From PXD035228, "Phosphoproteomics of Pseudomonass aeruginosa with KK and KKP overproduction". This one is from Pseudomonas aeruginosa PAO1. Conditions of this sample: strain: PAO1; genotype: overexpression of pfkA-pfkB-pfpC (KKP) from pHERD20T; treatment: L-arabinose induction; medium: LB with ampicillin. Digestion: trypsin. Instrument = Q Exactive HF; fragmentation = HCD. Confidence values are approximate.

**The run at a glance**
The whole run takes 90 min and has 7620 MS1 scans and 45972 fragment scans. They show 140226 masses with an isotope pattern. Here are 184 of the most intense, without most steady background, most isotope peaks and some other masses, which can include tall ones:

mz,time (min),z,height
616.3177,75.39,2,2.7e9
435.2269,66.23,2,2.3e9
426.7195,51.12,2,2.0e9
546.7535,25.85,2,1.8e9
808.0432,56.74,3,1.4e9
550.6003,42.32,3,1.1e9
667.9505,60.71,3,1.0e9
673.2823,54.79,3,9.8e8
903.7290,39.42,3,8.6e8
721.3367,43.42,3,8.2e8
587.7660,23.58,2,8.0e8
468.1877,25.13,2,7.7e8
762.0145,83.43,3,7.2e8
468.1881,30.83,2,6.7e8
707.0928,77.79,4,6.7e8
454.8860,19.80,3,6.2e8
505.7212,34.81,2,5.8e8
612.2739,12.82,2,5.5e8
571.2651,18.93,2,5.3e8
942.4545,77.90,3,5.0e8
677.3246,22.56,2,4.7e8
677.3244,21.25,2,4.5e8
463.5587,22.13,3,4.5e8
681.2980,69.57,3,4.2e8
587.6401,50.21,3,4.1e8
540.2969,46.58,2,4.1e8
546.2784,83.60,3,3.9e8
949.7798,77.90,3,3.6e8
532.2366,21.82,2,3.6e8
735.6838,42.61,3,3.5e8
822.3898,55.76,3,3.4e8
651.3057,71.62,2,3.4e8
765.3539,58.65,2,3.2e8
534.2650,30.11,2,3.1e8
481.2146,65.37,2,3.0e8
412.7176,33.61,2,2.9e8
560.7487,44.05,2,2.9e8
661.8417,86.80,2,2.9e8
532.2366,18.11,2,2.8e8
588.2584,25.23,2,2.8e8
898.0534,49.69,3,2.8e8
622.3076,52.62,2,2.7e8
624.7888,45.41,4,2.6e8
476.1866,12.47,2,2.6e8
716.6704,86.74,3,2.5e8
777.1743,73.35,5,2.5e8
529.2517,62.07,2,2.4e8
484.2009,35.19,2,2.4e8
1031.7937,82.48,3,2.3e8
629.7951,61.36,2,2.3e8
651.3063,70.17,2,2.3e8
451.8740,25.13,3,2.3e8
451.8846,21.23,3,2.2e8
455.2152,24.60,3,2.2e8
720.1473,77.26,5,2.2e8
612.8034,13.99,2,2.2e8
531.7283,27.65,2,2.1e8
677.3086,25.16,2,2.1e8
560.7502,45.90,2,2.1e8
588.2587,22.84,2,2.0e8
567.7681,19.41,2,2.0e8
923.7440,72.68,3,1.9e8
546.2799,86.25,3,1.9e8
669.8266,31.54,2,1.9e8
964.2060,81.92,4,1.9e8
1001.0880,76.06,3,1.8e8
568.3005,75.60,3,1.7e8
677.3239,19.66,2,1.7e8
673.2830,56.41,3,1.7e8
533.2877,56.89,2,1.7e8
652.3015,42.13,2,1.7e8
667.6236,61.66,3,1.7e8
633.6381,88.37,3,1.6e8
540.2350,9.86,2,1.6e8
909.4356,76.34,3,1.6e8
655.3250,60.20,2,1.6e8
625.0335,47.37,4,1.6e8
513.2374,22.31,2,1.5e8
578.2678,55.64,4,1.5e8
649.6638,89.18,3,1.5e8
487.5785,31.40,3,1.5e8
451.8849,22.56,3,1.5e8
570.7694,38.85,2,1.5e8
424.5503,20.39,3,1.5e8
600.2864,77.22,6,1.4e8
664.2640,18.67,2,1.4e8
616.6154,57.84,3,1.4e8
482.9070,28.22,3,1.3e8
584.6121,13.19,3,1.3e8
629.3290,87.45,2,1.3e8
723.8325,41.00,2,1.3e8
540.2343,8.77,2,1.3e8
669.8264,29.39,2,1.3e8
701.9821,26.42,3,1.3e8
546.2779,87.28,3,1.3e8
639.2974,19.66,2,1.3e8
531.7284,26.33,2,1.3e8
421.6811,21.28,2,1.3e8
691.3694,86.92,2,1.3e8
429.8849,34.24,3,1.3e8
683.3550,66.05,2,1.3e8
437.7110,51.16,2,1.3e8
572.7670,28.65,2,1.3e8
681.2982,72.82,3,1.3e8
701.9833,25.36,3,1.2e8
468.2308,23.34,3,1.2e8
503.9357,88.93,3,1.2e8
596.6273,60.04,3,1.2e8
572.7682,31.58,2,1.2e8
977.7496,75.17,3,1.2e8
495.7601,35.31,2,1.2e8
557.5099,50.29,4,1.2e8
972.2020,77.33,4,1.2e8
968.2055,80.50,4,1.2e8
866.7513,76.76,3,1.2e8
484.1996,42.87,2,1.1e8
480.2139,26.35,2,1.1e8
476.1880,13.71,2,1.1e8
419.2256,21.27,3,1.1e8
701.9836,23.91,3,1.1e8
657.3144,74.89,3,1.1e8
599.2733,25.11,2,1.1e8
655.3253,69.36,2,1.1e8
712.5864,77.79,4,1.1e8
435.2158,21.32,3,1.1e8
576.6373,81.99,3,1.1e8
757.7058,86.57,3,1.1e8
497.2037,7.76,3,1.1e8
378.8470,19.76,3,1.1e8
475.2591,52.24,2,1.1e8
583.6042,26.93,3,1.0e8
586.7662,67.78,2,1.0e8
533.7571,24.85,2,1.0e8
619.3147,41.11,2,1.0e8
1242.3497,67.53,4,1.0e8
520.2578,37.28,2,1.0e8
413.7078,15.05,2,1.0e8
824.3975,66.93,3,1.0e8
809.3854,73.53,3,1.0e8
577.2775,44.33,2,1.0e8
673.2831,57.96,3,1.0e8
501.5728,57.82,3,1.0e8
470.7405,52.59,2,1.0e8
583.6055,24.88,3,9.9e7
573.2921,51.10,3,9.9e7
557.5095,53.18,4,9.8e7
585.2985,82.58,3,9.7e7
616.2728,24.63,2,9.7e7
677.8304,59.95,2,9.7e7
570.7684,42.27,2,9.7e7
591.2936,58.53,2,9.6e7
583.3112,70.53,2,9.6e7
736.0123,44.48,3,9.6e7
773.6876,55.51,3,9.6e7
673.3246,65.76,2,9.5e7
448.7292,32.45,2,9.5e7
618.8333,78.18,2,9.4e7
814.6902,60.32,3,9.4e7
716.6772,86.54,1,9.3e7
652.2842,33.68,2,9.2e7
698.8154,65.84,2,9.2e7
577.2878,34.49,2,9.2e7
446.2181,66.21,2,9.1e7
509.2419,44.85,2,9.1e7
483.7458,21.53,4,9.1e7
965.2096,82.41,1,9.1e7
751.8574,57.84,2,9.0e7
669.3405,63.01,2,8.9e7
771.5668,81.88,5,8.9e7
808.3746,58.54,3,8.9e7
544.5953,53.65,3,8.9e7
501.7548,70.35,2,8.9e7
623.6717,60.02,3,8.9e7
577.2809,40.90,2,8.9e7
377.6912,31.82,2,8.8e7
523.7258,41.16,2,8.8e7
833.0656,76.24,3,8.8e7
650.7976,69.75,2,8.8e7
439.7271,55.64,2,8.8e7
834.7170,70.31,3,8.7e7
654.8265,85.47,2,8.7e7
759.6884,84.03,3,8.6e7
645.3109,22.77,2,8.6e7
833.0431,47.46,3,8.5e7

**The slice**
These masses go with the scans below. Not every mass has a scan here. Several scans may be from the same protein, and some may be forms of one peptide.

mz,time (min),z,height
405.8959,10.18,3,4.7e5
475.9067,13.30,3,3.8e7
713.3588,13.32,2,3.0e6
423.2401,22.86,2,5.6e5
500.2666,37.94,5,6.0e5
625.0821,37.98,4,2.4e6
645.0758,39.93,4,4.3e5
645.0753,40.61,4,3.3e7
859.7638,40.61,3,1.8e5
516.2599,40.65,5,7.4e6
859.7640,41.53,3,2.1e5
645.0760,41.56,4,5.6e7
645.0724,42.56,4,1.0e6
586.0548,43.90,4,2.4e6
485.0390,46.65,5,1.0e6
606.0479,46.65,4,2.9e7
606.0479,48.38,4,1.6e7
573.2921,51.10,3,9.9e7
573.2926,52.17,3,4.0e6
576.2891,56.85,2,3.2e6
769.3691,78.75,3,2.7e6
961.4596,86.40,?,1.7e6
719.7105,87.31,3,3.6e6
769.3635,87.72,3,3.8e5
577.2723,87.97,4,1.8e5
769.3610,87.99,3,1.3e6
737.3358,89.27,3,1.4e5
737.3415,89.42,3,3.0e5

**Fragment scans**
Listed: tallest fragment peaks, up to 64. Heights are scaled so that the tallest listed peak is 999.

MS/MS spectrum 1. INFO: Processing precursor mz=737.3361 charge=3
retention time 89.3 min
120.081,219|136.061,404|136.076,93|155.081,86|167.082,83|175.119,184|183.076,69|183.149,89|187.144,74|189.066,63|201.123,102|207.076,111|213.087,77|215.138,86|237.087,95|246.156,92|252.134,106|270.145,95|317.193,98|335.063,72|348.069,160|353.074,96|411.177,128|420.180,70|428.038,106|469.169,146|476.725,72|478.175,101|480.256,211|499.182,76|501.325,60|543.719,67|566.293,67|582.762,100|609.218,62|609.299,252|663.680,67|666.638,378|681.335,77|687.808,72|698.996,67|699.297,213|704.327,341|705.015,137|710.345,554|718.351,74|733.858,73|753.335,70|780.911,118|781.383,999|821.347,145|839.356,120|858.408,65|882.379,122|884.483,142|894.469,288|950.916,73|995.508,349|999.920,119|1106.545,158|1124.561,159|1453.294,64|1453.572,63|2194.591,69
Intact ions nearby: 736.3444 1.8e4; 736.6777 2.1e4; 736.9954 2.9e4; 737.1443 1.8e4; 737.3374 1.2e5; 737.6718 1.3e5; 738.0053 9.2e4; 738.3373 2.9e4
Fragment matches: 781.38 y7+, 710.35 y6+, 995.51 y9+, 894.47 y8+, 609.30 y5+, 120.08 F immonium, 480.26 y4+, 175.12 y1+, 1124.56 y10+, 1106.55 y10-H2O+, 317.19 y3+, 136.08 Y immonium, 246.16 y2+
Peptide: MSAFDPAT[+79.9663]ALETLATEYAAR as its M+1 isotope
Match confidence: tentative, 55%
Other possibilities: MS[+79.9663]AFDPATALETLATEYAAR as its M+1 isotope - tentative, 40%
Localization is not certain.
Source protein: Uncharacterized protein (PA4577, Q9HVK7)

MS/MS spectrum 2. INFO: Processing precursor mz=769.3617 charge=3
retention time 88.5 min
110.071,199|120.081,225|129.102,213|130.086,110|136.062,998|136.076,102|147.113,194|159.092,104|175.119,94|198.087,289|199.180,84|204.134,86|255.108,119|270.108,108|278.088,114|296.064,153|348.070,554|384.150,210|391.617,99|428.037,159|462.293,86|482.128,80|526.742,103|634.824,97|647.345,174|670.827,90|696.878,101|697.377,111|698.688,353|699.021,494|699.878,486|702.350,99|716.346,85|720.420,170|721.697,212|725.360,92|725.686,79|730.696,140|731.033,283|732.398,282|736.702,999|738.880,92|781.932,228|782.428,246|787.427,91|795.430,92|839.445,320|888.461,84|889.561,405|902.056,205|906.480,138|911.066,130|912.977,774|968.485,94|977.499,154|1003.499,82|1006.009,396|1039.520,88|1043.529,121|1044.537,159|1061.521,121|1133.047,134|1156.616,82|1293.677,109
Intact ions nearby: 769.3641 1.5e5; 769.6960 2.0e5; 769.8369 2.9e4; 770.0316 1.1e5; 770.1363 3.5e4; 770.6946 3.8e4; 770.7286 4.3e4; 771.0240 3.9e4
Fragment matches: 736.70 parent-H3PO4+++, 912.98 y16++, 1006.01 y18++, 839.45 y15++, 198.09 b2-H3PO4+, 732.40 y13++, 782.43 y14++ iso1, 781.93 y14++, 120.08 F immonium, 129.10 y1-H2O+, 384.15 b4-H3PO4+, 110.07 H immonium, 147.11 y1+, 647.35 y11++, 977.50 y17++, 296.06 b2+, 906.48 y8+, 1043.53 y9+, 255.11 b3-H3PO4+, 697.38 y12++ iso1, 130.09 y1-NH3+, 1293.68 y11+, 526.74 b10-H3PO4++, 696.88 y12++, 968.49 y17-H2O++, 787.43 y7-H2O+, 462.29 y4+, 888.46 y8-H2O+, 1156.62 y10+, 482.13 b4+
Peptide: NT[+79.9663]GEFDVAVHLHTDVETTLK
Match confidence: confident, 99%
Source protein: Large ribosomal subunit protein bL9 (rplI, Q9HUN2)

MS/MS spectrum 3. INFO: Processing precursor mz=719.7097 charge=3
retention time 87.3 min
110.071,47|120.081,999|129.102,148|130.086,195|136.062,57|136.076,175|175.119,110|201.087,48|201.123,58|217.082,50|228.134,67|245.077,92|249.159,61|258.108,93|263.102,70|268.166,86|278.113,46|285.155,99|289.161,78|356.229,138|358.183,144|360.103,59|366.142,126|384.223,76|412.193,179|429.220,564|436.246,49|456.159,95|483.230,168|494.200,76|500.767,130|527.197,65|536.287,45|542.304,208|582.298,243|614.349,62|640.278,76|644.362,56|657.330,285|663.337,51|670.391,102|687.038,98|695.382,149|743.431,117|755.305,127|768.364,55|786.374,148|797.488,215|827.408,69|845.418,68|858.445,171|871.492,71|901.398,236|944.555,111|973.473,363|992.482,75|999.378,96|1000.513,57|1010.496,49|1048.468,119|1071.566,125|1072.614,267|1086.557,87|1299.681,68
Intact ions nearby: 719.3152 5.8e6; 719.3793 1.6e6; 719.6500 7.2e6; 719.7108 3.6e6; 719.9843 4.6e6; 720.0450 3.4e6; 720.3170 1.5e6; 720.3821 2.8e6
Fragment matches: 973.47 y8+, 582.30 y5+, 412.19 y3+, 136.08 Y immonium, 858.45 y7+, 483.23 y4+, 695.38 y6+, 500.77 b9++, 1071.57 b10+, 743.43 b7+, 258.11 y2-NH3+, 1086.56 y9+, 871.49 b8+, 1299.68 b12+, 644.36 b6+, 436.25 b8++, 201.09 b2+, 110.07 H immonium, 536.29 b10++
Peptide: AEKITTVQEAIDYIVAHQQ
Match confidence: confident, 99%
Source protein: Acyl carrier protein 1 (acpP1, O54439)

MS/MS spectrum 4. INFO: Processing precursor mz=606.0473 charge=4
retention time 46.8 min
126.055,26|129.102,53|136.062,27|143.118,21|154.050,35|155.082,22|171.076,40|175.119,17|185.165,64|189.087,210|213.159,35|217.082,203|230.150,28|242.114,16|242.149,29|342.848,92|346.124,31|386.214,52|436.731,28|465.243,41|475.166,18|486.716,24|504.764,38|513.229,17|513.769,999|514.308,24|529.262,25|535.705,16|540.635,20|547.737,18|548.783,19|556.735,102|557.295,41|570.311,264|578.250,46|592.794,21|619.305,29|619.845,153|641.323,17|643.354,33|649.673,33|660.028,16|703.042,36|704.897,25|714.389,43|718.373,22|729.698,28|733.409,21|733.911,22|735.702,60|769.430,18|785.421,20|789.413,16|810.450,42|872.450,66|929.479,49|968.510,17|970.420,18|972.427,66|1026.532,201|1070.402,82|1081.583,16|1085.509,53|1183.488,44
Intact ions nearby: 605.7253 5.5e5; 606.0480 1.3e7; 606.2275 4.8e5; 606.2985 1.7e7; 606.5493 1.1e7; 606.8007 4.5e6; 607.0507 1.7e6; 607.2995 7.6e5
Fragment matches: 513.77 y10++, 570.31 y11++, 189.09 a2+, 217.08 b2+, 1026.53 y10+, 619.85 y12++, 342.85 y10+++, 1070.40 b10+, 972.43 b10-H3PO4+, 872.45 y8+, 185.17 int. IV-CO, 735.70 y21+++, 1085.51 b11-H3PO4+, 386.21 y3+, 929.48 y9+, 1183.49 b11+, 714.39 y6+, 810.45 y17-H3PO4++, 465.24 y9++, 504.76 y10-H2O++, 213.16 int. IV, 649.67 y19+++, 643.35 y5+, 346.12 b3+, 230.15 int. TK, 436.73 y8++, 704.90 y14++, 486.72 b10-H3PO4++, 514.31 y4+, 733.91 y15++ iso1, 155.08 int. PG, 592.79 b12-H3PO4++, 733.41 y15++, 785.42 y7+, 475.17 b4+, 175.12 y1+, 513.23 int. PGSAAE, 535.71 b10++, 242.11 int. PGS
Peptide: SEEETKT[+79.9663]AGGIVLPGSAAEKPNR
Match confidence: fairly confident, 85%
Other possibilities: SEEET[+79.9663]KTAGGIVLPGSAAEKPNR - doubtful, 10%
Localization is not certain.
Source protein: Co-chaperonin GroES (groES, P30720)

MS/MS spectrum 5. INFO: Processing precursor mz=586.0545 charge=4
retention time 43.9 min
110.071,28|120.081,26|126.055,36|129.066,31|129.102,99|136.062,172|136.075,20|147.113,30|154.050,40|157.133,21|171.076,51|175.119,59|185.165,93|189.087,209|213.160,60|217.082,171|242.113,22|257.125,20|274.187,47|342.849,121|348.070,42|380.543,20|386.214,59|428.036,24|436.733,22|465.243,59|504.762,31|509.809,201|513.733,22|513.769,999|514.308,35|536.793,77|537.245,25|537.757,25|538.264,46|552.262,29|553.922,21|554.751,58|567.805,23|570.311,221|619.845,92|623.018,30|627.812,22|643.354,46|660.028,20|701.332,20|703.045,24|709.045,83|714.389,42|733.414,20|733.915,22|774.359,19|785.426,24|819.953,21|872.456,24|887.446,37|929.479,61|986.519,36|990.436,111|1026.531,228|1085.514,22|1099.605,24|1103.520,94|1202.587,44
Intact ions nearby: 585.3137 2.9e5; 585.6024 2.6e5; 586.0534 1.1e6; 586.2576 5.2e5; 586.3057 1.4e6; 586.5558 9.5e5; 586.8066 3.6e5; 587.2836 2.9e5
Against scan 4, this peptide measures about 79.97 Da lighter. The peaks in common include that scan's y9+, y9++, y10+, y10++, y10+++, y11++, y12++ and y15++. Shifted by that mass, divided by the ion's charge: that scan's b10+ to 990.44, b11+ to 1103.52, y19+++ to 623.02, y21+++ to 709.05.
Fragment matches: 513.77 y10++, 1026.53 y10+, 570.31 y11++, 189.09 a2+, 217.08 b2+, 342.85 y10+++, 990.44 b10+, 1103.52 b11+, 185.17 int. IV-CO, 619.85 y12++, 709.05 y21+++, 929.48 y9+, 213.16 int. IV, 465.24 y9++, 386.21 y3+, 175.12 y1+, 643.35 y5+, 1202.59 b12+, 714.39 y6+, 514.31 y4+, 129.07 int. AG, 504.76 y10-H2O++, 623.02 y19+++, 552.26 b11++, 785.43 y7+, 872.46 y8+, 733.92 y15++ iso1, 1085.51 b11-H2O+, 436.73 y8++, 242.11 int. PGS, 733.41 y15++, 380.54 y11+++
Peptide: SEEETKTAGGIVLPGSAAEKPNR
Match confidence: confident, 99%
Source protein: Co-chaperonin GroES (groES, P30720)

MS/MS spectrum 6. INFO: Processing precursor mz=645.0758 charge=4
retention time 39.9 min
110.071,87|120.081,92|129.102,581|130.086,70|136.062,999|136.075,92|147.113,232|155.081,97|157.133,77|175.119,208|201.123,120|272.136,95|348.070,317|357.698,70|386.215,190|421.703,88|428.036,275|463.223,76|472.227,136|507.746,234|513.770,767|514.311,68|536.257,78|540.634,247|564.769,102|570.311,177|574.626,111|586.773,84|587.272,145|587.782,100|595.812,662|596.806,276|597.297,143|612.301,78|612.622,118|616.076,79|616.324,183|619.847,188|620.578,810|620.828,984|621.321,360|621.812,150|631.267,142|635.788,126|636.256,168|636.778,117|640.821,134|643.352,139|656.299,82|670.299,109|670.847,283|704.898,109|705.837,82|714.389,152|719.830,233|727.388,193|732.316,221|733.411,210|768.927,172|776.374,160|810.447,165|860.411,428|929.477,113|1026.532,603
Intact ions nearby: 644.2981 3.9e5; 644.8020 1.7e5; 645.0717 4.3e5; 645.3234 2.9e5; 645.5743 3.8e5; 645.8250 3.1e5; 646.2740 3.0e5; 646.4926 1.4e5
Relative to scan 4, the neutral mass is about 156.11 Da heavier. Shared peaks include that scan's y6+, y9+, y10+, y10++, y11++, y12++, y14++ and y15++. Moved by the same mass: that scan's b4+ to 631.27 (b5+ here).
Fragment matches: 620.83 parent-H3PO4++++ iso1, 620.58 parent-H3PO4++++, 513.77 y10++, 1026.53 y10+, 860.41 b7+, 670.85 b13-H3PO4++, 507.75 b9-H3PO4++, 719.83 b13++, 732.32 b6+, 733.41 y15++, 175.12 y1+, 727.39 b14-H3PO4++, 386.22 y3+, 619.85 y12++, 570.31 y11++, 768.93 y16++, 810.45 y17-H3PO4++, 776.37 b14++, 714.39 y6+, 631.27 b5+, 643.35 y5+, 472.23 b8-H3PO4++, 640.82 parent-NH3++++, 929.48 y9+, 670.30 b12++, 704.90 y14++, 564.77 b11-H3PO4++, 155.08 int. PG, 272.14 y2-NH3+, 421.70 b7-H2O++, 536.26 b10-H3PO4++, 357.70 y6++, 514.31 y4+
Peptide: RSEEETKT[+79.9663]AGGIVLPGSAAEKPNR
Match confidence: fairly confident, 95%
Source protein: Co-chaperonin GroES (groES, P30720)

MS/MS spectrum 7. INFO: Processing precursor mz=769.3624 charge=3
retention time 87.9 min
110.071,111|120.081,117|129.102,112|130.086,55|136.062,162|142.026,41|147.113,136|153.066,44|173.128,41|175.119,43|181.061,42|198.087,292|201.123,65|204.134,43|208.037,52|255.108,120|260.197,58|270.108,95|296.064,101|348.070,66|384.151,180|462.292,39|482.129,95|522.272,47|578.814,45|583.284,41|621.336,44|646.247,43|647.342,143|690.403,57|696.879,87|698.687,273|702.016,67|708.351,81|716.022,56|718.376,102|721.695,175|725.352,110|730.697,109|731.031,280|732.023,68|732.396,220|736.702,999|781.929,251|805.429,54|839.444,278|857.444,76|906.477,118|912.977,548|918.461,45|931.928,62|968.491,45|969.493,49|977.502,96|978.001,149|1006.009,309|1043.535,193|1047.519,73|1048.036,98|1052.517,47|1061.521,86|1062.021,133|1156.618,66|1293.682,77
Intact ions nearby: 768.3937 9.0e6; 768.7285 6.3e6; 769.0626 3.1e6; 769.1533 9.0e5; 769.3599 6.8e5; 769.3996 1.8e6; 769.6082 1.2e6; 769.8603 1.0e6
The same precursor as scan 2. Shared peaks include that scan's y11++, y12++, y13++, y14++, y15++, y16++, y17++ and y18++.
Fragment matches: 736.70 parent-H3PO4+++, 912.98 y16++, 1006.01 y18++, 198.09 b2-H3PO4+, 839.44 y15++, 781.93 y14++, 732.40 y13++, 1043.54 y9+, 384.15 b4-H3PO4+, 978.00 y17++ iso1, 647.34 y11++, 147.11 y1+, 255.11 b3-H3PO4+, 906.48 y8+, 120.08 F immonium, 129.10 y1-H2O+, 110.07 H immonium, 296.06 b2+, 977.50 y17++, 482.13 b4+, 696.88 y12++, 1293.68 y11+, 1047.52 y19-H3PO4++, 1156.62 y10+, 260.20 y2+, 690.40 y6+, 130.09 y1-NH3+, 805.43 y7+, 522.27 y9++, 578.81 y10++, 968.49 y17-H2O++, 646.25 b6-H3PO4+, 583.28 b11-H3PO4++, 462.29 y4+
Peptide: NT[+79.9663]GEFDVAVHLHTDVETTLK
Match confidence: confident, 99%
Source protein: Large ribosomal subunit protein bL9 (rplI, Q9HUN2)

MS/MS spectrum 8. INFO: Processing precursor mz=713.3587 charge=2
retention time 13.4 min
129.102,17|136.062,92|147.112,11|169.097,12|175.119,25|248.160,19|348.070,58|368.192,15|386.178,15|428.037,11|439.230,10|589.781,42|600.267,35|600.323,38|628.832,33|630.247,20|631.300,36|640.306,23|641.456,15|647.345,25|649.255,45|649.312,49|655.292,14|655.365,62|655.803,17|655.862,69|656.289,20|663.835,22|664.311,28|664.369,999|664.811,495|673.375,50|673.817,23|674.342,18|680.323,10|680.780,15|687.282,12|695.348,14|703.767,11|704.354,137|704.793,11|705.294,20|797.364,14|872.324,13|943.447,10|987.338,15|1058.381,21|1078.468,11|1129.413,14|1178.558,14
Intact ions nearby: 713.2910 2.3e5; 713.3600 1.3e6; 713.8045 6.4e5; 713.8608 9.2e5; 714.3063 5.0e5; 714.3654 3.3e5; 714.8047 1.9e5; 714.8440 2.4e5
Fragment matches: 664.37 parent-H3PO4++, 704.35 parent-H2O++, 589.78 b9++, 631.30 b10-H2O++, 640.31 b10++, 248.16 y2+, 129.10 y1-H2O+, 1178.56 b9+, 147.11 y1+
Peptide: VVIRRS[+79.9663]EEETK
Match confidence: fairly confident, 90%
Source protein: Co-chaperonin GroES (groES, P30720)

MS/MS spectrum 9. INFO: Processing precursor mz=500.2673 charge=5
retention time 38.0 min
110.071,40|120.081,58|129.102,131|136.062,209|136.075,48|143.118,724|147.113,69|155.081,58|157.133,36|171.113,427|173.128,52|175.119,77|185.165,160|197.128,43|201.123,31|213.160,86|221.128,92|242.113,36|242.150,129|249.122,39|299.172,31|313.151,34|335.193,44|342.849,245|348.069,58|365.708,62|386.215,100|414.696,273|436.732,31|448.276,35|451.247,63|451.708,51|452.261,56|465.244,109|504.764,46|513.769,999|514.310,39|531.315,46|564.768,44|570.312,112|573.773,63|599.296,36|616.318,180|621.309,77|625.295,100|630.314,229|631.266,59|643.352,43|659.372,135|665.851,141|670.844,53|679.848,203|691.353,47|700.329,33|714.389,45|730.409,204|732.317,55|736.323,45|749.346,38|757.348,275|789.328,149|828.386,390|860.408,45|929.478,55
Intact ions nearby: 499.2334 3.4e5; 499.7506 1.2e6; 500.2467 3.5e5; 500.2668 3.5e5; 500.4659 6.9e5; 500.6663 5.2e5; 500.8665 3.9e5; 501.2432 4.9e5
Relative to scan 6, the neutral mass is about 79.97 Da lighter. Shared peaks include scan 6's y1+, y3+, y4+, y5+, y6+, y9+, y10++ and y11++. Shifted by that mass, divided by the ion's charge: scan 6's b12++ to 630.31, b13++ to 679.85.
Fragment matches: 513.77 y10++, 342.85 y10+++, 630.31 b12++, 679.85 b13++, 570.31 y11++, 465.24 y9++, 386.22 y3+, 621.31 b12-H2O++, 175.12 y1+, 573.77 b11++, 631.27 b5+, 929.48 y9+, 732.32 b6+, 670.84 b13-H2O++, 504.76 y10-H2O++, 714.39 y6+, 860.41 b7+, 564.77 b11-H2O++, 643.35 y5+, 514.31 y4+, 242.11 int. PGS, 313.15 int. PGSA, 436.73 y8++, 299.17 int. AGGI
Peptide: RSEEETKTAGGIVLPGSAAEKPNR
Match confidence: confident, 99%
Source protein: Co-chaperonin GroES (groES, P30720)

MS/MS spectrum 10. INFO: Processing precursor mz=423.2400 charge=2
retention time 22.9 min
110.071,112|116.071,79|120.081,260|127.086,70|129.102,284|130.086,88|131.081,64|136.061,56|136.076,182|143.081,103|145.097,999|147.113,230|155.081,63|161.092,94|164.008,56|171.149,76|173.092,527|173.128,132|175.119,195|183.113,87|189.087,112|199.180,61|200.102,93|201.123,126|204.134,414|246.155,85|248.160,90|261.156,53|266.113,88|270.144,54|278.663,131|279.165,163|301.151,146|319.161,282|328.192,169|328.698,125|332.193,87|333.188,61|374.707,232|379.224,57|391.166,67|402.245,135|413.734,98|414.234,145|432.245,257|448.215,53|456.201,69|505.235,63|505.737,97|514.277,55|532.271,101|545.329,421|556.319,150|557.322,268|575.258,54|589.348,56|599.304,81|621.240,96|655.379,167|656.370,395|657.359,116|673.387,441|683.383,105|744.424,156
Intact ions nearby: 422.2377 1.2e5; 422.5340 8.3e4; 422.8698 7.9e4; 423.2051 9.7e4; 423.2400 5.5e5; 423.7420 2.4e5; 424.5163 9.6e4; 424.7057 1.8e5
Fragment matches: 145.10 a2+, 173.09 b2+, 673.39 y6+, 545.33 y5+, 204.13 y2+, 129.10 y1-H2O+, 319.16 y3+, 432.25 y4+, 147.11 y1+, 328.19 y6-H2O++, 655.38 y6-H2O+, 744.42 y7+, 301.15 b3+, 414.23 b4+, 200.10 int. AQ, 130.09 y1-NH3+, 155.08 b2-H2O+
Peptide: TAQLIDGK
Match confidence: confident, 99%
Source protein: Bifunctional protein FolD (folD, Q9I2U6)

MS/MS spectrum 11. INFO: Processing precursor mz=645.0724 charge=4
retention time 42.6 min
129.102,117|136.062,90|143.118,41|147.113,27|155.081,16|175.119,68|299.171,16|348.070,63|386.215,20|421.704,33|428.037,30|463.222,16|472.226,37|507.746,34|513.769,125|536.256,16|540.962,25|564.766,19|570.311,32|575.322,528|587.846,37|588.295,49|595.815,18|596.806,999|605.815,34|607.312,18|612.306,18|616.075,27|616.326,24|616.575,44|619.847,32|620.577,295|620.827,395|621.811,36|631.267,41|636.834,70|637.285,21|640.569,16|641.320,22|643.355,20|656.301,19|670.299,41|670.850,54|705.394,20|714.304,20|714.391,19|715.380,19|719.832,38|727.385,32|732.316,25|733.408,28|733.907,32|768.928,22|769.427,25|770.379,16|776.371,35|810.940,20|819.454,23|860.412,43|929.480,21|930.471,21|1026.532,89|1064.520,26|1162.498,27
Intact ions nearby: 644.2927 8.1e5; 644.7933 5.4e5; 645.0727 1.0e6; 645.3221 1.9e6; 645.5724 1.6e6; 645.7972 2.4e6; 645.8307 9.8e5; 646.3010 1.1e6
The same precursor as scan 6, but 3 min later. Recurring here: that scan's y6+, y9+, y10+, y10++, y11++, y12++, y15++ and y16++.
Fragment matches: 620.83 parent-H3PO4++++ iso1, 620.58 parent-H3PO4++++, 513.77 y10++, 1026.53 y10+, 175.12 y1+, 670.85 b13-H3PO4++, 860.41 b7+, 631.27 b5+, 670.30 b12++, 719.83 b13++, 472.23 b8-H3PO4++, 776.37 b14++, 507.75 b9-H3PO4++, 421.70 b7-H2O++, 733.91 y15++ iso1, 727.39 b14-H3PO4++, 619.85 y12++, 570.31 y11++, 733.41 y15++, 732.32 b6+, 769.43 y16++ iso1, 768.93 y16++, 929.48 y9+, 386.22 y3+, 643.36 y5+, 714.30 b6-H2O+, 564.77 b11-H3PO4++, 714.39 y6+, 536.26 b10-H3PO4++, 640.57 parent-H2O++++, 299.17 int. AGGI
Peptide: RSEEETKT[+79.9663]AGGIVLPGSAAEKPNR
Match confidence: leaning, 70%
Other possibilities: RSEEET[+79.9663]KTAGGIVLPGSAAEKPNR - doubtful, 30%
Localization is not certain.
Source protein: Co-chaperonin GroES (groES, P30720)

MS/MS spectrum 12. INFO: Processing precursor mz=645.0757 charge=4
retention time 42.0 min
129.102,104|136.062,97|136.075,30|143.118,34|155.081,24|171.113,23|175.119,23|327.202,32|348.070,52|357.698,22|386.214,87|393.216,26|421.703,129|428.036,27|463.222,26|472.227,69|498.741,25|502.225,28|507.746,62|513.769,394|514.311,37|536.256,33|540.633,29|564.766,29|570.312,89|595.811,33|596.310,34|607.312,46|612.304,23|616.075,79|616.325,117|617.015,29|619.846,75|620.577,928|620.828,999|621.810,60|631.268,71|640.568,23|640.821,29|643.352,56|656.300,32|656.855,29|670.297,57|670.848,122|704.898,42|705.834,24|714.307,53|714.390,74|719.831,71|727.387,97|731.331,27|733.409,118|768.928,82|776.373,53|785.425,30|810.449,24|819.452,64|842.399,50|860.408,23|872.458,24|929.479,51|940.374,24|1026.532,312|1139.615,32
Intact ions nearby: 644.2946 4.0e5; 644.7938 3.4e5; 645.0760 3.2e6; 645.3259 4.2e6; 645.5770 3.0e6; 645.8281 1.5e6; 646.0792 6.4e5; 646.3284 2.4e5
The same precursor as scan 6, but 2 min later. A modification may sit on another residue here, which would move the fragments between the two sites. The peaks in common include that scan's y9+, y10+, y10++, y11++, y12++, y14++, y15++ and y16++.
Fragment matches: 620.83 parent-H3PO4++++ iso1, 620.58 parent-H3PO4++++, 513.77 y10++, 1026.53 y10+, 421.70 b7-H3PO4++, 670.85 b13-H3PO4++, 733.41 y15++, 727.39 b14-H3PO4++, 570.31 y11++, 386.21 y3+, 768.93 y16++, 619.85 y12++, 714.39 y6+, 719.83 b13++, 631.27 b5+, 472.23 b8-H3PO4++, 819.45 y17++, 507.75 b9-H3PO4++, 670.30 b12++, 643.35 y5+, 714.31 b6-H3PO4+, 776.37 b14++, 929.48 y9+, 842.40 b7-H3PO4+, 704.90 y14++, 514.31 y4+, 143.12 int. GI-CO, 536.26 b10-H3PO4++, 1139.62 y11+, 327.20 int. GGIV, 785.43 y7+, 564.77 b11-H3PO4++, 640.82 parent-NH3++++, 502.23 b4+, 393.22 y7++, 155.08 int. PG, 872.46 y8+, 940.37 b7+, 810.45 y17-H2O++, 171.11 int. GI, 175.12 y1+, 640.57 parent-H2O++++, 357.70 y6++
Peptide: RSEEET[+79.9663]KTAGGIVLPGSAAEKPNR
Match confidence: confident, 98%
Source protein: Co-chaperonin GroES (groES, P30720)

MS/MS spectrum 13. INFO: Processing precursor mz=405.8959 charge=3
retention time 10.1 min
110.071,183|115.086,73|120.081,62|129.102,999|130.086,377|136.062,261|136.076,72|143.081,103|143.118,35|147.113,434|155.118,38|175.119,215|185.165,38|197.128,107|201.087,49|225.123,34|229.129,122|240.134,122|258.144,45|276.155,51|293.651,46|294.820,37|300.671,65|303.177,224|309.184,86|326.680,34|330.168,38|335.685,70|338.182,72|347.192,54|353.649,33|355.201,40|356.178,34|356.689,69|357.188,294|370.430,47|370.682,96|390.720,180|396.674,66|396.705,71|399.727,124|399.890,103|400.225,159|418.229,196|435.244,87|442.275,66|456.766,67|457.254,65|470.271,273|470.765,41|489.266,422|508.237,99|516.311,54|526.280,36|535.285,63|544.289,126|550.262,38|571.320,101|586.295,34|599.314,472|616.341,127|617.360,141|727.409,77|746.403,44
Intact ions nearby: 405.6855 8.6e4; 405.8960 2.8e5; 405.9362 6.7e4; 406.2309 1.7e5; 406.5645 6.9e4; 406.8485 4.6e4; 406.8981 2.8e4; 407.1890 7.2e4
Fragment matches: 129.10 y1-H2O+, 599.31 b5+, 147.11 y1+, 489.27 y5+, 130.09 y1-NH3+, 357.19 b3+, 470.27 b4+, 418.23 y4+, 390.72 b7-H2O++, 617.36 y6+, 399.73 b7++, 399.89 parent-H2O+++, 143.08 int. AA, 571.32 a5+, 435.24 b8++, 309.18 y6++, 727.41 b6+, 115.09 int. AA-CO, 442.28 a4+, 300.67 y6-NH3++, 535.29 b10++, 347.19 y3+, 276.16 y2+, 201.09 int. AE, 258.14 y2-H2O+, 746.40 y7+, 470.77 b9++, 355.20 b6-H2O++, 330.17 y3-NH3+, 526.28 b10-H2O++
Peptide: RAELEKAAAEK
Match confidence: confident, 99%
Source protein: Large ribosomal subunit protein bL9 (rplI, Q9HUN2)

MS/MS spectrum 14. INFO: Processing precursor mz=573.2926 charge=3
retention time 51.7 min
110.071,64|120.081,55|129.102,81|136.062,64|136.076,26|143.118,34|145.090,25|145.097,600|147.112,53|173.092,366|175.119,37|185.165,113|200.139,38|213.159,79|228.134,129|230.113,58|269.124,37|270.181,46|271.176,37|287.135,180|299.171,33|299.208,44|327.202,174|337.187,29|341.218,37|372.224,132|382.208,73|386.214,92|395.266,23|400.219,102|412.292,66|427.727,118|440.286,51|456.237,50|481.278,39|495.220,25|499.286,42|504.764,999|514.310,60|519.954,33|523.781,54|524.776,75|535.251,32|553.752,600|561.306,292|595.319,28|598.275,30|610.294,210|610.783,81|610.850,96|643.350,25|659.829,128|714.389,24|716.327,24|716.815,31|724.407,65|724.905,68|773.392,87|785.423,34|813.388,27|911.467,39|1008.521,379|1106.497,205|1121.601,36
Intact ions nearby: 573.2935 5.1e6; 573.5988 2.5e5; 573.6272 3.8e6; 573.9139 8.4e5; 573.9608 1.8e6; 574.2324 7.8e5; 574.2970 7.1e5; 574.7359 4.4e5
Against scan 4, the neutral mass is about 703.30 Da lighter. The peaks in common include scan 4's y1+, y3+, y4+, y5+, y6+ and y7+.
Fragment matches: 504.76 y10-H3PO4++, 145.10 a2+, 553.75 y10++, 1008.52 y10-H3PO4+, 173.09 b2+, 561.31 y11-H3PO4++, 610.29 y11++, 1106.50 y10+, 287.14 b4+, 327.20 int. GGIV, 372.22 a5+, 228.13 int. GGI, 659.83 y12++, 427.73 y8-H3PO4++, 185.17 int. IV-CO, 400.22 b5+, 386.21 y3+, 773.39 y15++, 213.16 int. IV, 382.21 b5-H2O+, 724.91 y15-H3PO4++ iso1, 724.41 y15-H3PO4++, 514.31 y4+, 230.11 b3+, 456.24 y9-H3PO4++, 270.18 int. GIV, 499.29 b6+, 481.28 b6-H2O+, 911.47 y9-H3PO4+, 175.12 y1+, 269.12 b4-H2O+, 1121.60 y11-H3PO4+, 785.42 y7+, 299.17 int. AGGI, 643.35 y5+, 714.39 y6+
Peptide: TAGGIVLPGS[+79.9663]AAEKPNR
Match confidence: confident, 99%
Source protein: Co-chaperonin GroES (groES, P30720)

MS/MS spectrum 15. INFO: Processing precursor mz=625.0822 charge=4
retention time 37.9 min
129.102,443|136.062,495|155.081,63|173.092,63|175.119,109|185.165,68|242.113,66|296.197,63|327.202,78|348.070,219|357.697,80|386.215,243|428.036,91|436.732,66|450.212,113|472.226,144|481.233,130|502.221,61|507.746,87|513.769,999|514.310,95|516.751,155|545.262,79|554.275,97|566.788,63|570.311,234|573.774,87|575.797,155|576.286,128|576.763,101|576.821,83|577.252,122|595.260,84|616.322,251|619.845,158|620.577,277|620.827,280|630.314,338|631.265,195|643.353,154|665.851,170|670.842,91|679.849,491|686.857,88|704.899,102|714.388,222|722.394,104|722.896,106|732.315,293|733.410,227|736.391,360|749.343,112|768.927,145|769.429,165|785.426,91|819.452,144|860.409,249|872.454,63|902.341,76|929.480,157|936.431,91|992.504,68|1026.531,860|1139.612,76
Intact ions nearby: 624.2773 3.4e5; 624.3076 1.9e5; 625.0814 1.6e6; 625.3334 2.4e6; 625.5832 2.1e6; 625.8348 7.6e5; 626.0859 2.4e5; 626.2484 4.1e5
Same neutral mass as scan 9, in a different charge state and at about the same time. Shared peaks include scan 9's y3+, y4+, y5+, y6+, y8++, y9+, y10++ and y11++.
Fragment matches: 513.77 y10++, 1026.53 y10+, 679.85 b13++, 736.39 b14++, 630.31 b12++, 732.32 b6+, 620.83 parent-NH3++++, 620.58 parent-H2O++++, 860.41 b7+, 386.22 y3+, 570.31 y11++, 733.41 y15++, 714.39 y6+, 631.27 b5+, 769.43 y16++ iso1, 619.85 y12++, 929.48 y9+, 516.75 b9++, 643.35 y5+, 768.93 y16++, 472.23 b8-H2O++, 819.45 y17++, 481.23 b8++, 175.12 y1+, 704.90 y14++, 514.31 y4+, 670.84 b13-H2O++, 785.43 y7+, 573.77 b11++, 507.75 b9-H2O++, 357.70 y6++, 545.26 b10++, 327.20 int. GGIV, 1139.61 y11+, 992.50 b20++, 436.73 y8++, 242.11 int. PGS, 173.09 int. TA, 872.45 y8+, 155.08 int. PG, 502.22 b4+
Peptide: RSEEETKTAGGIVLPGSAAEKPNR
Match confidence: confident, 99%
Source protein: Co-chaperonin GroES (groES, P30720)

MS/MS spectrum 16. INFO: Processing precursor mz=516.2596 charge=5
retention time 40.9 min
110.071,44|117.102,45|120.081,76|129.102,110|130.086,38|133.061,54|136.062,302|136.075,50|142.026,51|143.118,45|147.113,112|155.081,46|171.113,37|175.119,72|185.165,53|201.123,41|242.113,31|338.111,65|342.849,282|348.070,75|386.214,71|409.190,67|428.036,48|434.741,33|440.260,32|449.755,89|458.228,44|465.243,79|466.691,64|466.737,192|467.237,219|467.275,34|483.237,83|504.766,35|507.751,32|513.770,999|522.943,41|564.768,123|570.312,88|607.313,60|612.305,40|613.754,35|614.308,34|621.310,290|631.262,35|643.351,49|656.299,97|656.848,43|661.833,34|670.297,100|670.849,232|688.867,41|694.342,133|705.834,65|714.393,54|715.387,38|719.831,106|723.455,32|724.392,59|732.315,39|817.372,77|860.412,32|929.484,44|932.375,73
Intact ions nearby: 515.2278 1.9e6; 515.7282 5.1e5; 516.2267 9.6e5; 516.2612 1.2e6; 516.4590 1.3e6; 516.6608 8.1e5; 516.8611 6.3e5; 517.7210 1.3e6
Same neutral mass as scan 12, in a different charge state. A modification may sit on another residue here, which would move the fragments between the two sites. The peaks in common include scan 12's b13++, y1+, y3+, y5+, y6+, y9+, y10++ and y11++.
Fragment matches: 513.77 y10++, 621.31 b12-H3PO4++, 342.85 y10+++, 670.85 b13-H3PO4++, 564.77 b11-H3PO4++, 719.83 b13++, 670.30 b12++, 570.31 y11++, 465.24 y9++, 175.12 y1+, 386.21 y3+, 714.39 y6+, 643.35 y5+, 155.08 int. PG, 143.12 int. GI-CO, 929.48 y9+, 732.32 b6+, 171.11 int. GI, 504.77 y10-H2O++, 631.26 b5+, 613.75 b11++, 507.75 b9-H3PO4++, 860.41 b7+, 242.11 int. PGS
Peptide: RSEEETKT[+79.9663]AGGIVLPGSAAEKPNR
Match confidence: confident, 98%
Source protein: Co-chaperonin GroES (groES, P30720)

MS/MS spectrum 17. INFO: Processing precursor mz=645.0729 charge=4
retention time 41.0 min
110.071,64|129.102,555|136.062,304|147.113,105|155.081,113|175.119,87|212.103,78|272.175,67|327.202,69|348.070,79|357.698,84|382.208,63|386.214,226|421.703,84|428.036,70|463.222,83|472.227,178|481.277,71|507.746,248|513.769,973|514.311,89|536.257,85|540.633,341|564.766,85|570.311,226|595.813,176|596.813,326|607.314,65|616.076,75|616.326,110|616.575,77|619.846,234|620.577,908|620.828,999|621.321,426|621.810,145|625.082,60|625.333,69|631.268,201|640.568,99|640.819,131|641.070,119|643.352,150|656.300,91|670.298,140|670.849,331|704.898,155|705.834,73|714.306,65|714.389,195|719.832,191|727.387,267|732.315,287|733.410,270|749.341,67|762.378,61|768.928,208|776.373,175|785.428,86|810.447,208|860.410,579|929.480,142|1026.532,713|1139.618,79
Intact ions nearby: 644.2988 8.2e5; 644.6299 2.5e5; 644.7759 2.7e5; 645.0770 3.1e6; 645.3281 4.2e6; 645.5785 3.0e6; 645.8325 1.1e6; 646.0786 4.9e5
Same neutral mass as scan 16, at another charge and at about the same time. The peaks in common include scan 16's b13++, y1+, y3+, y5+, y6+, y9+, y10++ and y11++.
Fragment matches: 620.83 parent-H3PO4++++ iso1, 513.77 y10++, 620.58 parent-H3PO4++++, 1026.53 y10+, 860.41 b7+, 670.85 b13-H3PO4++, 732.32 b6+, 733.41 y15++, 727.39 b14-H3PO4++, 507.75 b9-H3PO4++, 619.85 y12++, 570.31 y11++, 386.21 y3+, 810.45 y17-H3PO4++, 768.93 y16++, 631.27 b5+, 714.39 y6+, 719.83 b13++, 472.23 b8-H3PO4++, 776.37 b14++, 704.90 y14++, 643.35 y5+, 929.48 y9+, 670.30 b12++, 640.82 parent-NH3++++, 641.07 parent-NH3++++ iso1, 155.08 int. PG, 640.57 parent-H2O++++, 514.31 y4+, 175.12 y1+, 785.43 y7+, 564.77 b11-H3PO4++, 536.26 b10-H3PO4++, 357.70 y6++, 421.70 b7-H2O++, 1139.62 y11+, 212.10 int. PN, 327.20 int. GGIV, 714.31 b6-H2O+
Peptide: RSEEETKT[+79.9663]AGGIVLPGSAAEKPNR
Match confidence: fairly confident, 95%
Source protein: Co-chaperonin GroES (groES, P30720)

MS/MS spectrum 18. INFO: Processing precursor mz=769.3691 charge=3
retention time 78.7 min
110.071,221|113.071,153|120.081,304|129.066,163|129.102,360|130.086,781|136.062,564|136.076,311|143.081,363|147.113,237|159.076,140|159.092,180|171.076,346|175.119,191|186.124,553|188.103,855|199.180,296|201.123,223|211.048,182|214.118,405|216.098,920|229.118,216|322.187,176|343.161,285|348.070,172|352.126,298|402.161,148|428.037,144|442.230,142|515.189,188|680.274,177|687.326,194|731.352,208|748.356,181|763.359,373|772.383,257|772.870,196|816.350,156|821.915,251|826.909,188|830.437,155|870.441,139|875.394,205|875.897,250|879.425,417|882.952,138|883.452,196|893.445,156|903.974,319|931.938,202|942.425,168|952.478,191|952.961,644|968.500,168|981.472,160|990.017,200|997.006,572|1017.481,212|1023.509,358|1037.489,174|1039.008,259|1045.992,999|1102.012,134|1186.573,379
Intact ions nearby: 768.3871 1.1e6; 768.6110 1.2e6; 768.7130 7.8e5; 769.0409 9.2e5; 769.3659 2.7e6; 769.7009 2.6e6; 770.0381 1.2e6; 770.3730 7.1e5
Fragment matches: 1045.99 y18++, 216.10 b2+, 188.10 a2+, 130.09 y1-NH3+, 952.96 y16++, 997.01 y18-H3PO4++, 879.43 y15++, 763.36 parent-H2O+++, 129.10 y1-H2O+, 903.97 y16-H3PO4++, 120.08 F immonium, 772.38 y13++, 821.92 y14++, 147.11 y1+, 201.12 int. VE-CO, 110.07 H immonium, 229.12 int. VE, 1017.48 y17++, 687.33 y11++, 1037.49 y18-NH3++, 968.50 y17-H3PO4++, 816.35 b8-H2O+, 830.44 y15-H3PO4++, 402.16 b4+, 159.08 int. TG
Peptide: NTGEFDVAVHLHTDVET[+79.9663]TLK
Match confidence: tentative, 45%
Other possibilities: NTGEFDVAVHLHT[+79.9663]DVETTLK - doubtful, 30%; NTGEFDVAVHLHTDVETT[+79.9663]LK - doubtful, 15%
Localization is not certain.
Source protein: Large ribosomal subunit protein bL9 (rplI, Q9HUN2)

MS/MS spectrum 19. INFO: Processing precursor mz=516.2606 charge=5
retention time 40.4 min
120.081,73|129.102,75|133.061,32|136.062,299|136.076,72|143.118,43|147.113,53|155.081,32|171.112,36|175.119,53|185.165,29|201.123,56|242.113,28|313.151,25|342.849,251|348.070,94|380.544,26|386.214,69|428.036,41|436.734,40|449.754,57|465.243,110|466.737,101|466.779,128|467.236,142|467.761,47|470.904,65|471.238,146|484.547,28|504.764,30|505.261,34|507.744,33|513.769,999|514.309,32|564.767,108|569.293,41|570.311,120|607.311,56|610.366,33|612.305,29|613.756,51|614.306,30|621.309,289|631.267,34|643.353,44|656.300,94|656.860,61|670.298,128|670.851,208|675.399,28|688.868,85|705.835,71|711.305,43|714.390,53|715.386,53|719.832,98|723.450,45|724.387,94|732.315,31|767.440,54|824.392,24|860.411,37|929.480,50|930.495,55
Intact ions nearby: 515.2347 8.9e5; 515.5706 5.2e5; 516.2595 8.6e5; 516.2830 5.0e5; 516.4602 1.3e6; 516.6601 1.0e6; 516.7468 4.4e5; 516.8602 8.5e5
Same neutral mass as scan 17, at another charge. The peaks in common include scan 17's y1+, y3+, y4+, y5+, y6+, y9+, y10++ and y11++.
Fragment matches: 513.77 y10++, 621.31 b12-H3PO4++, 342.85 y10+++, 670.30 b12++, 570.31 y11++, 465.24 y9++, 564.77 b11-H3PO4++, 719.83 b13++, 386.21 y3+, 175.12 y1+, 714.39 y6+, 613.76 b11++, 929.48 y9+, 643.35 y5+, 143.12 int. GI-CO, 436.73 y8++, 860.41 b7+, 171.11 int. GI, 631.27 b5+, 505.26 y10-NH3++, 507.74 b9-H3PO4++, 155.08 int. PG, 514.31 y4+, 732.32 b6+, 504.76 y10-H2O++, 242.11 int. PGS, 380.54 y11+++, 313.15 int. PGSA
Peptide: RSEEETKT[+79.9663]AGGIVLPGSAAEKPNR
Match confidence: confident, 98%
Source protein: Co-chaperonin GroES (groES, P30720)

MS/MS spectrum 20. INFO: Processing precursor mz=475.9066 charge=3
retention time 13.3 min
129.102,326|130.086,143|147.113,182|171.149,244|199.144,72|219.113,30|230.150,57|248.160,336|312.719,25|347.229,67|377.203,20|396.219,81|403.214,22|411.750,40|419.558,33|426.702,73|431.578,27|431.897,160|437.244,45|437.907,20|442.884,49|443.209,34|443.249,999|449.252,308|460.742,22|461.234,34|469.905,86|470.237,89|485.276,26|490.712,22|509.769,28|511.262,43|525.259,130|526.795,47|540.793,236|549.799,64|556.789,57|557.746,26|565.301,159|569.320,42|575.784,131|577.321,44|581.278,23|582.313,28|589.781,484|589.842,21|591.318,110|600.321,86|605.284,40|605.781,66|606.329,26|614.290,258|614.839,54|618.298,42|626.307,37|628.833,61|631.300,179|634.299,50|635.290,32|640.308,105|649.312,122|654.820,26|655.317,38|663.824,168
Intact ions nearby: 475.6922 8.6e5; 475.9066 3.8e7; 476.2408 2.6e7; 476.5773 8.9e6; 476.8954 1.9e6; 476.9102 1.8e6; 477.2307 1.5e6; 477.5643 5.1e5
Same neutral mass as scan 8, in a different charge state and at about the same time. The peaks in common include scan 8's b9++, b10++, y1+ and y2+.
Fragment matches: 443.25 parent-H3PO4+++, 589.78 b9++, 248.16 y2+, 129.10 y1-H2O+, 614.29 y9++, 171.15 a2+, 540.79 b9-H3PO4++, 147.11 y1+, 631.30 b10-H2O++, 663.82 y10++, 565.30 y9-H3PO4++, 130.09 y1-NH3+, 525.26 b8++, 591.32 b10-H3PO4++, 640.31 b10++, 470.24 parent-NH3+++, 469.91 parent-H2O+++, 396.22 b6++, 199.14 b2+, 347.23 b6-H3PO4++, 605.78 y9-NH3++, 230.15 y2-H2O+, 614.84 y10-H3PO4++, 442.88 y10+++, 605.28 y9-H2O++, 411.75 b7-H3PO4++, 655.32 y10-NH3++, 635.29 y5+, 557.75 y8++, 654.82 y10-H2O++, 312.72 b5++, 460.74 b7++, 377.20 y3+
Peptide: VVIRRS[+79.9663]EEETK
Match confidence: confident, 99%
Source protein: Co-chaperonin GroES (groES, P30720)

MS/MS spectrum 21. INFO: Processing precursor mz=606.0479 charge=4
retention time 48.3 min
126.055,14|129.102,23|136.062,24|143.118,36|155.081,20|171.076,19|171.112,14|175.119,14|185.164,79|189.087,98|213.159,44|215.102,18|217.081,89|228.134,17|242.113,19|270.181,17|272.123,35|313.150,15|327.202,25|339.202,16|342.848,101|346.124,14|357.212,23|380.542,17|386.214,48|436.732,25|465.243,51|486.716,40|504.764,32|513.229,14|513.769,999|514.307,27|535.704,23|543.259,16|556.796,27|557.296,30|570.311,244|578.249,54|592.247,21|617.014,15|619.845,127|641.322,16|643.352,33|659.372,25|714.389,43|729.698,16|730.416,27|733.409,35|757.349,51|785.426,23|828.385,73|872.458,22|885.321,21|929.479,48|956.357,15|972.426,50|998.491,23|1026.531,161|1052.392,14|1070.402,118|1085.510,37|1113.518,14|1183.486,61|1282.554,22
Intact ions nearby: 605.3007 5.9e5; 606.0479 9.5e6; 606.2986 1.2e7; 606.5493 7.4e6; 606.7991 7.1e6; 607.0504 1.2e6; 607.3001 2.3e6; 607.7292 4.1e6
The same precursor as scan 4, but 2 min later. A modification may sit on another residue here, which would move the fragments between the two sites. The peaks in common include that scan's y9+, y9++, y10+, y10++, y10+++, y11++, y12++ and y15++.
Fragment matches: 513.77 y10++, 570.31 y11++, 1026.53 y10+, 619.85 y12++, 1070.40 b10+, 342.85 y10+++, 189.09 a2+, 217.08 b2+, 185.16 int. IV-CO, 1183.49 b11+, 465.24 y9++, 972.43 b10-H3PO4+, 929.48 y9+, 386.21 y3+, 213.16 int. IV, 714.39 y6+, 486.72 b10-H3PO4++, 1085.51 b11-H3PO4+, 143.12 int. GI-CO, 733.41 y15++, 272.12 int. AAE, 643.35 y5+, 504.76 y10-H2O++, 514.31 y4+, 327.20 int. GGIV, 436.73 y8++, 785.43 y7+, 535.70 b10++, 872.46 y8+, 1282.55 b12+, 592.25 b11++, 885.32 b7+, 155.08 int. PG, 242.11 int. PGS, 228.13 int. GGI, 380.54 y11+++, 270.18 int. GIV, 543.26 b11-H3PO4++, 956.36 b8+, 313.15 int. PGSA, 1052.39 b10-H2O+, 513.23 int. PGSAAE, 346.12 b3+, 175.12 y1+, 171.11 int. GI
Peptide: SEEET[+79.9663]KTAGGIVLPGSAAEKPNR
Match confidence: leaning, 70%
Other possibilities: SEEETKT[+79.9663]AGGIVLPGSAAEKPNR - doubtful, 25%
Localization is not certain.
Source protein: Co-chaperonin GroES (groES, P30720)

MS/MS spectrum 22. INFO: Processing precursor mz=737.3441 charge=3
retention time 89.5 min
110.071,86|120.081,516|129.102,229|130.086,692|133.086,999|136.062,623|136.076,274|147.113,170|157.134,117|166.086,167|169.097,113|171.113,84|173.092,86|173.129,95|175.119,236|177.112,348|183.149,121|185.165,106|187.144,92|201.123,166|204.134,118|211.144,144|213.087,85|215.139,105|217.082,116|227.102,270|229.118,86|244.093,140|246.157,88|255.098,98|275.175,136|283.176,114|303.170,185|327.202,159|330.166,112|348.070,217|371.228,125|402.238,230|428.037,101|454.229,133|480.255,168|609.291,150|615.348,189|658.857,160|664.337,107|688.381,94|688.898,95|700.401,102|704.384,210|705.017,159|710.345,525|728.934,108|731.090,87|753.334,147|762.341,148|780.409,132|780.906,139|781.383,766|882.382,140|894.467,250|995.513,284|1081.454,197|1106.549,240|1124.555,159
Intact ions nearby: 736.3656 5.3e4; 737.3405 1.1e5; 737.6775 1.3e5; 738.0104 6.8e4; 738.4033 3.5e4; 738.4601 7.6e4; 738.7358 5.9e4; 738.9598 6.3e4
Fragment matches: 781.38 y7+, 710.35 y6+, 120.08 F immonium, 995.51 y9+, 136.08 Y immonium, 894.47 y8+, 1106.55 y10-H2O+, 175.12 y1+, 480.26 y4+, 1124.56 y10+, 780.91 y15-H3PO4++ iso1, 780.41 y15-H3PO4++, 246.16 y2+
Peptide: MSAFDPAT[+79.9663]ALETLATEYAAR as its M+1 isotope
Match confidence: leaning, 80%
Other possibilities: MS[+79.9663]AFDPATALETLATEYAAR as its M+1 isotope - doubtful, 20%
Localization is not certain.
Source protein: Uncharacterized protein (PA4577, Q9HVK7)

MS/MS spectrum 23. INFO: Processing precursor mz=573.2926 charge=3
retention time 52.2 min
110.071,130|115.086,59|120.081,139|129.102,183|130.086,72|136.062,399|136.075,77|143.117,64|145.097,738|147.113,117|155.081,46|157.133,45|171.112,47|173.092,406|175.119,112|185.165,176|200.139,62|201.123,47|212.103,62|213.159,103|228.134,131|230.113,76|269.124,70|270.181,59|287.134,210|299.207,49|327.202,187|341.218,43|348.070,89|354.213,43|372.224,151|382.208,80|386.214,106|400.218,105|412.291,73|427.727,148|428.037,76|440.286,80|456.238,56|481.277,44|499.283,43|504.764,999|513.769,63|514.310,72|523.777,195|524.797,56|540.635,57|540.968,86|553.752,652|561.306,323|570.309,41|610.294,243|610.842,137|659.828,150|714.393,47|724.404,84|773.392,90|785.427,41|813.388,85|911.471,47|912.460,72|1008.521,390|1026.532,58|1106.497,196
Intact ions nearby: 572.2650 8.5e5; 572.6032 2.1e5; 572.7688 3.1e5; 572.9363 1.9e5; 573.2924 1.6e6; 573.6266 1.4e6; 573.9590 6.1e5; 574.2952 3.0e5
Same precursor as scan 14. The peaks in common include scan 14's y4+, y6+, y7+, y10+, y10++, y11++, y12++ and y15++.
Fragment matches: 504.76 y10-H3PO4++, 145.10 a2+, 553.75 y10++, 173.09 b2+, 1008.52 y10-H3PO4+, 561.31 y11-H3PO4++, 610.29 y11++, 287.13 b4+, 1106.50 y10+, 327.20 int. GGIV, 185.17 int. IV-CO, 372.22 a5+, 659.83 y12++, 427.73 y8-H3PO4++, 610.84 y12-H3PO4++, 228.13 int. GGI, 175.12 y1+, 386.21 y3+, 400.22 b5+, 213.16 int. IV, 773.39 y15++, 540.97 parent-H3PO4+++ iso1, 724.40 y15-H3PO4++, 382.21 b5-H2O+, 230.11 b3+, 514.31 y4+, 269.12 b4-H2O+, 143.12 int. GI-CO, 212.10 b3-H2O+, 270.18 int. GIV, 540.64 parent-H3PO4+++, 456.24 y9-H3PO4++, 714.39 y6+, 911.47 y9-H3PO4+, 171.11 int. GI, 155.08 b2-H2O+, 481.28 b6-H2O+, 499.28 b6+, 785.43 y7+
Peptide: TAGGIVLPGS[+79.9663]AAEKPNR
Match confidence: confident, 99%
Source protein: Co-chaperonin GroES (groES, P30720)

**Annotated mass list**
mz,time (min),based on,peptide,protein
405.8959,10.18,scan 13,RAELEKAAAEK,rplI
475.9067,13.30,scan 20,VVIRRS[+79.9663]EEETK,groES
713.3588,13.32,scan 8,VVIRRS[+79.9663]EEETK,groES
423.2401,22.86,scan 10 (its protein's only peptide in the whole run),TAQLIDGK,folD (rests on one peptide)
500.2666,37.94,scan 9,RSEEETKTAGGIVLPGSAAEKPNR,groES
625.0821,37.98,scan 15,RSEEETKTAGGIVLPGSAAEKPNR,groES
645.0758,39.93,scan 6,RSEEETKT[+79.9663]AGGIVLPGSAAEKPNR,groES
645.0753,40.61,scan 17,RSEEETKT[+79.9663]AGGIVLPGSAAEKPNR,groES
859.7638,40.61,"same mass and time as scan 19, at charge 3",RSEEETKT[+79.9663]AGGIVLPGSAAEKPNR,groES
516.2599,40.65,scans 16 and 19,RSEEETKT[+79.9663]AGGIVLPGSAAEKPNR,groES
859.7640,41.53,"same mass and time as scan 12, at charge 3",RSEEET[+79.9663]KTAGGIVLPGSAAEKPNR,groES
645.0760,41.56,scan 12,RSEEET[+79.9663]KTAGGIVLPGSAAEKPNR,groES
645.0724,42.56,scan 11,RSEEETKT[+79.9663]AGGIVLPGSAAEKPNR (site uncertain),groES
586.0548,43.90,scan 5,SEEETKTAGGIVLPGSAAEKPNR,groES
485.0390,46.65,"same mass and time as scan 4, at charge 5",SEEETKT[+79.9663]AGGIVLPGSAAEKPNR (site uncertain),groES
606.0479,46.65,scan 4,SEEETKT[+79.9663]AGGIVLPGSAAEKPNR (site uncertain),groES
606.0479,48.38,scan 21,SEEET[+79.9663]KTAGGIVLPGSAAEKPNR (site uncertain),groES
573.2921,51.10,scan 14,TAGGIVLPGS[+79.9663]AAEKPNR,groES
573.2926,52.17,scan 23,TAGGIVLPGS[+79.9663]AAEKPNR,groES
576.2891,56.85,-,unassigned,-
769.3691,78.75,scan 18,NTGEFDVAVHLHTDVET[+79.9663]TLK (site uncertain),rplI
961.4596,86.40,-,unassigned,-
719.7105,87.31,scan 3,AEKITTVQEAIDYIVAHQQ,acpP1
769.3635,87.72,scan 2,NT[+79.9663]GEFDVAVHLHTDVETTLK,rplI
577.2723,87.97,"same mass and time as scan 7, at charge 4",NT[+79.9663]GEFDVAVHLHTDVETTLK,rplI
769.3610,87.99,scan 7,NT[+79.9663]GEFDVAVHLHTDVETTLK,rplI
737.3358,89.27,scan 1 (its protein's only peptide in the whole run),MSAFDPAT[+79.9663]ALETLATEYAAR as its M+1 isotope (site uncertain),Uncharacterized protein (Q9HVK7) (rests on one peptide)
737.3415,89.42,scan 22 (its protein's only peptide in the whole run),MSAFDPAT[+79.9663]ALETLATEYAAR as its M+1 isotope (site uncertain),Uncharacterized protein (Q9HVK7) (rests on one peptide)

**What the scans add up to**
- Scans 2, 7, 13 and 18: 2 peptides of Large ribosomal subunit protein bL9 (rplI, Q9HUN2). These scans cover residues 51-61 and 123-142 of its 148 residues.
- Scans 4, 5, 6, 8, 9, 11, 12, 14, 15, 16, 17, 19, 20, 21 and 23: 4 peptides of Co-chaperonin GroES (groES, P30720). These scans cover residues 10-37 of its 97 residues.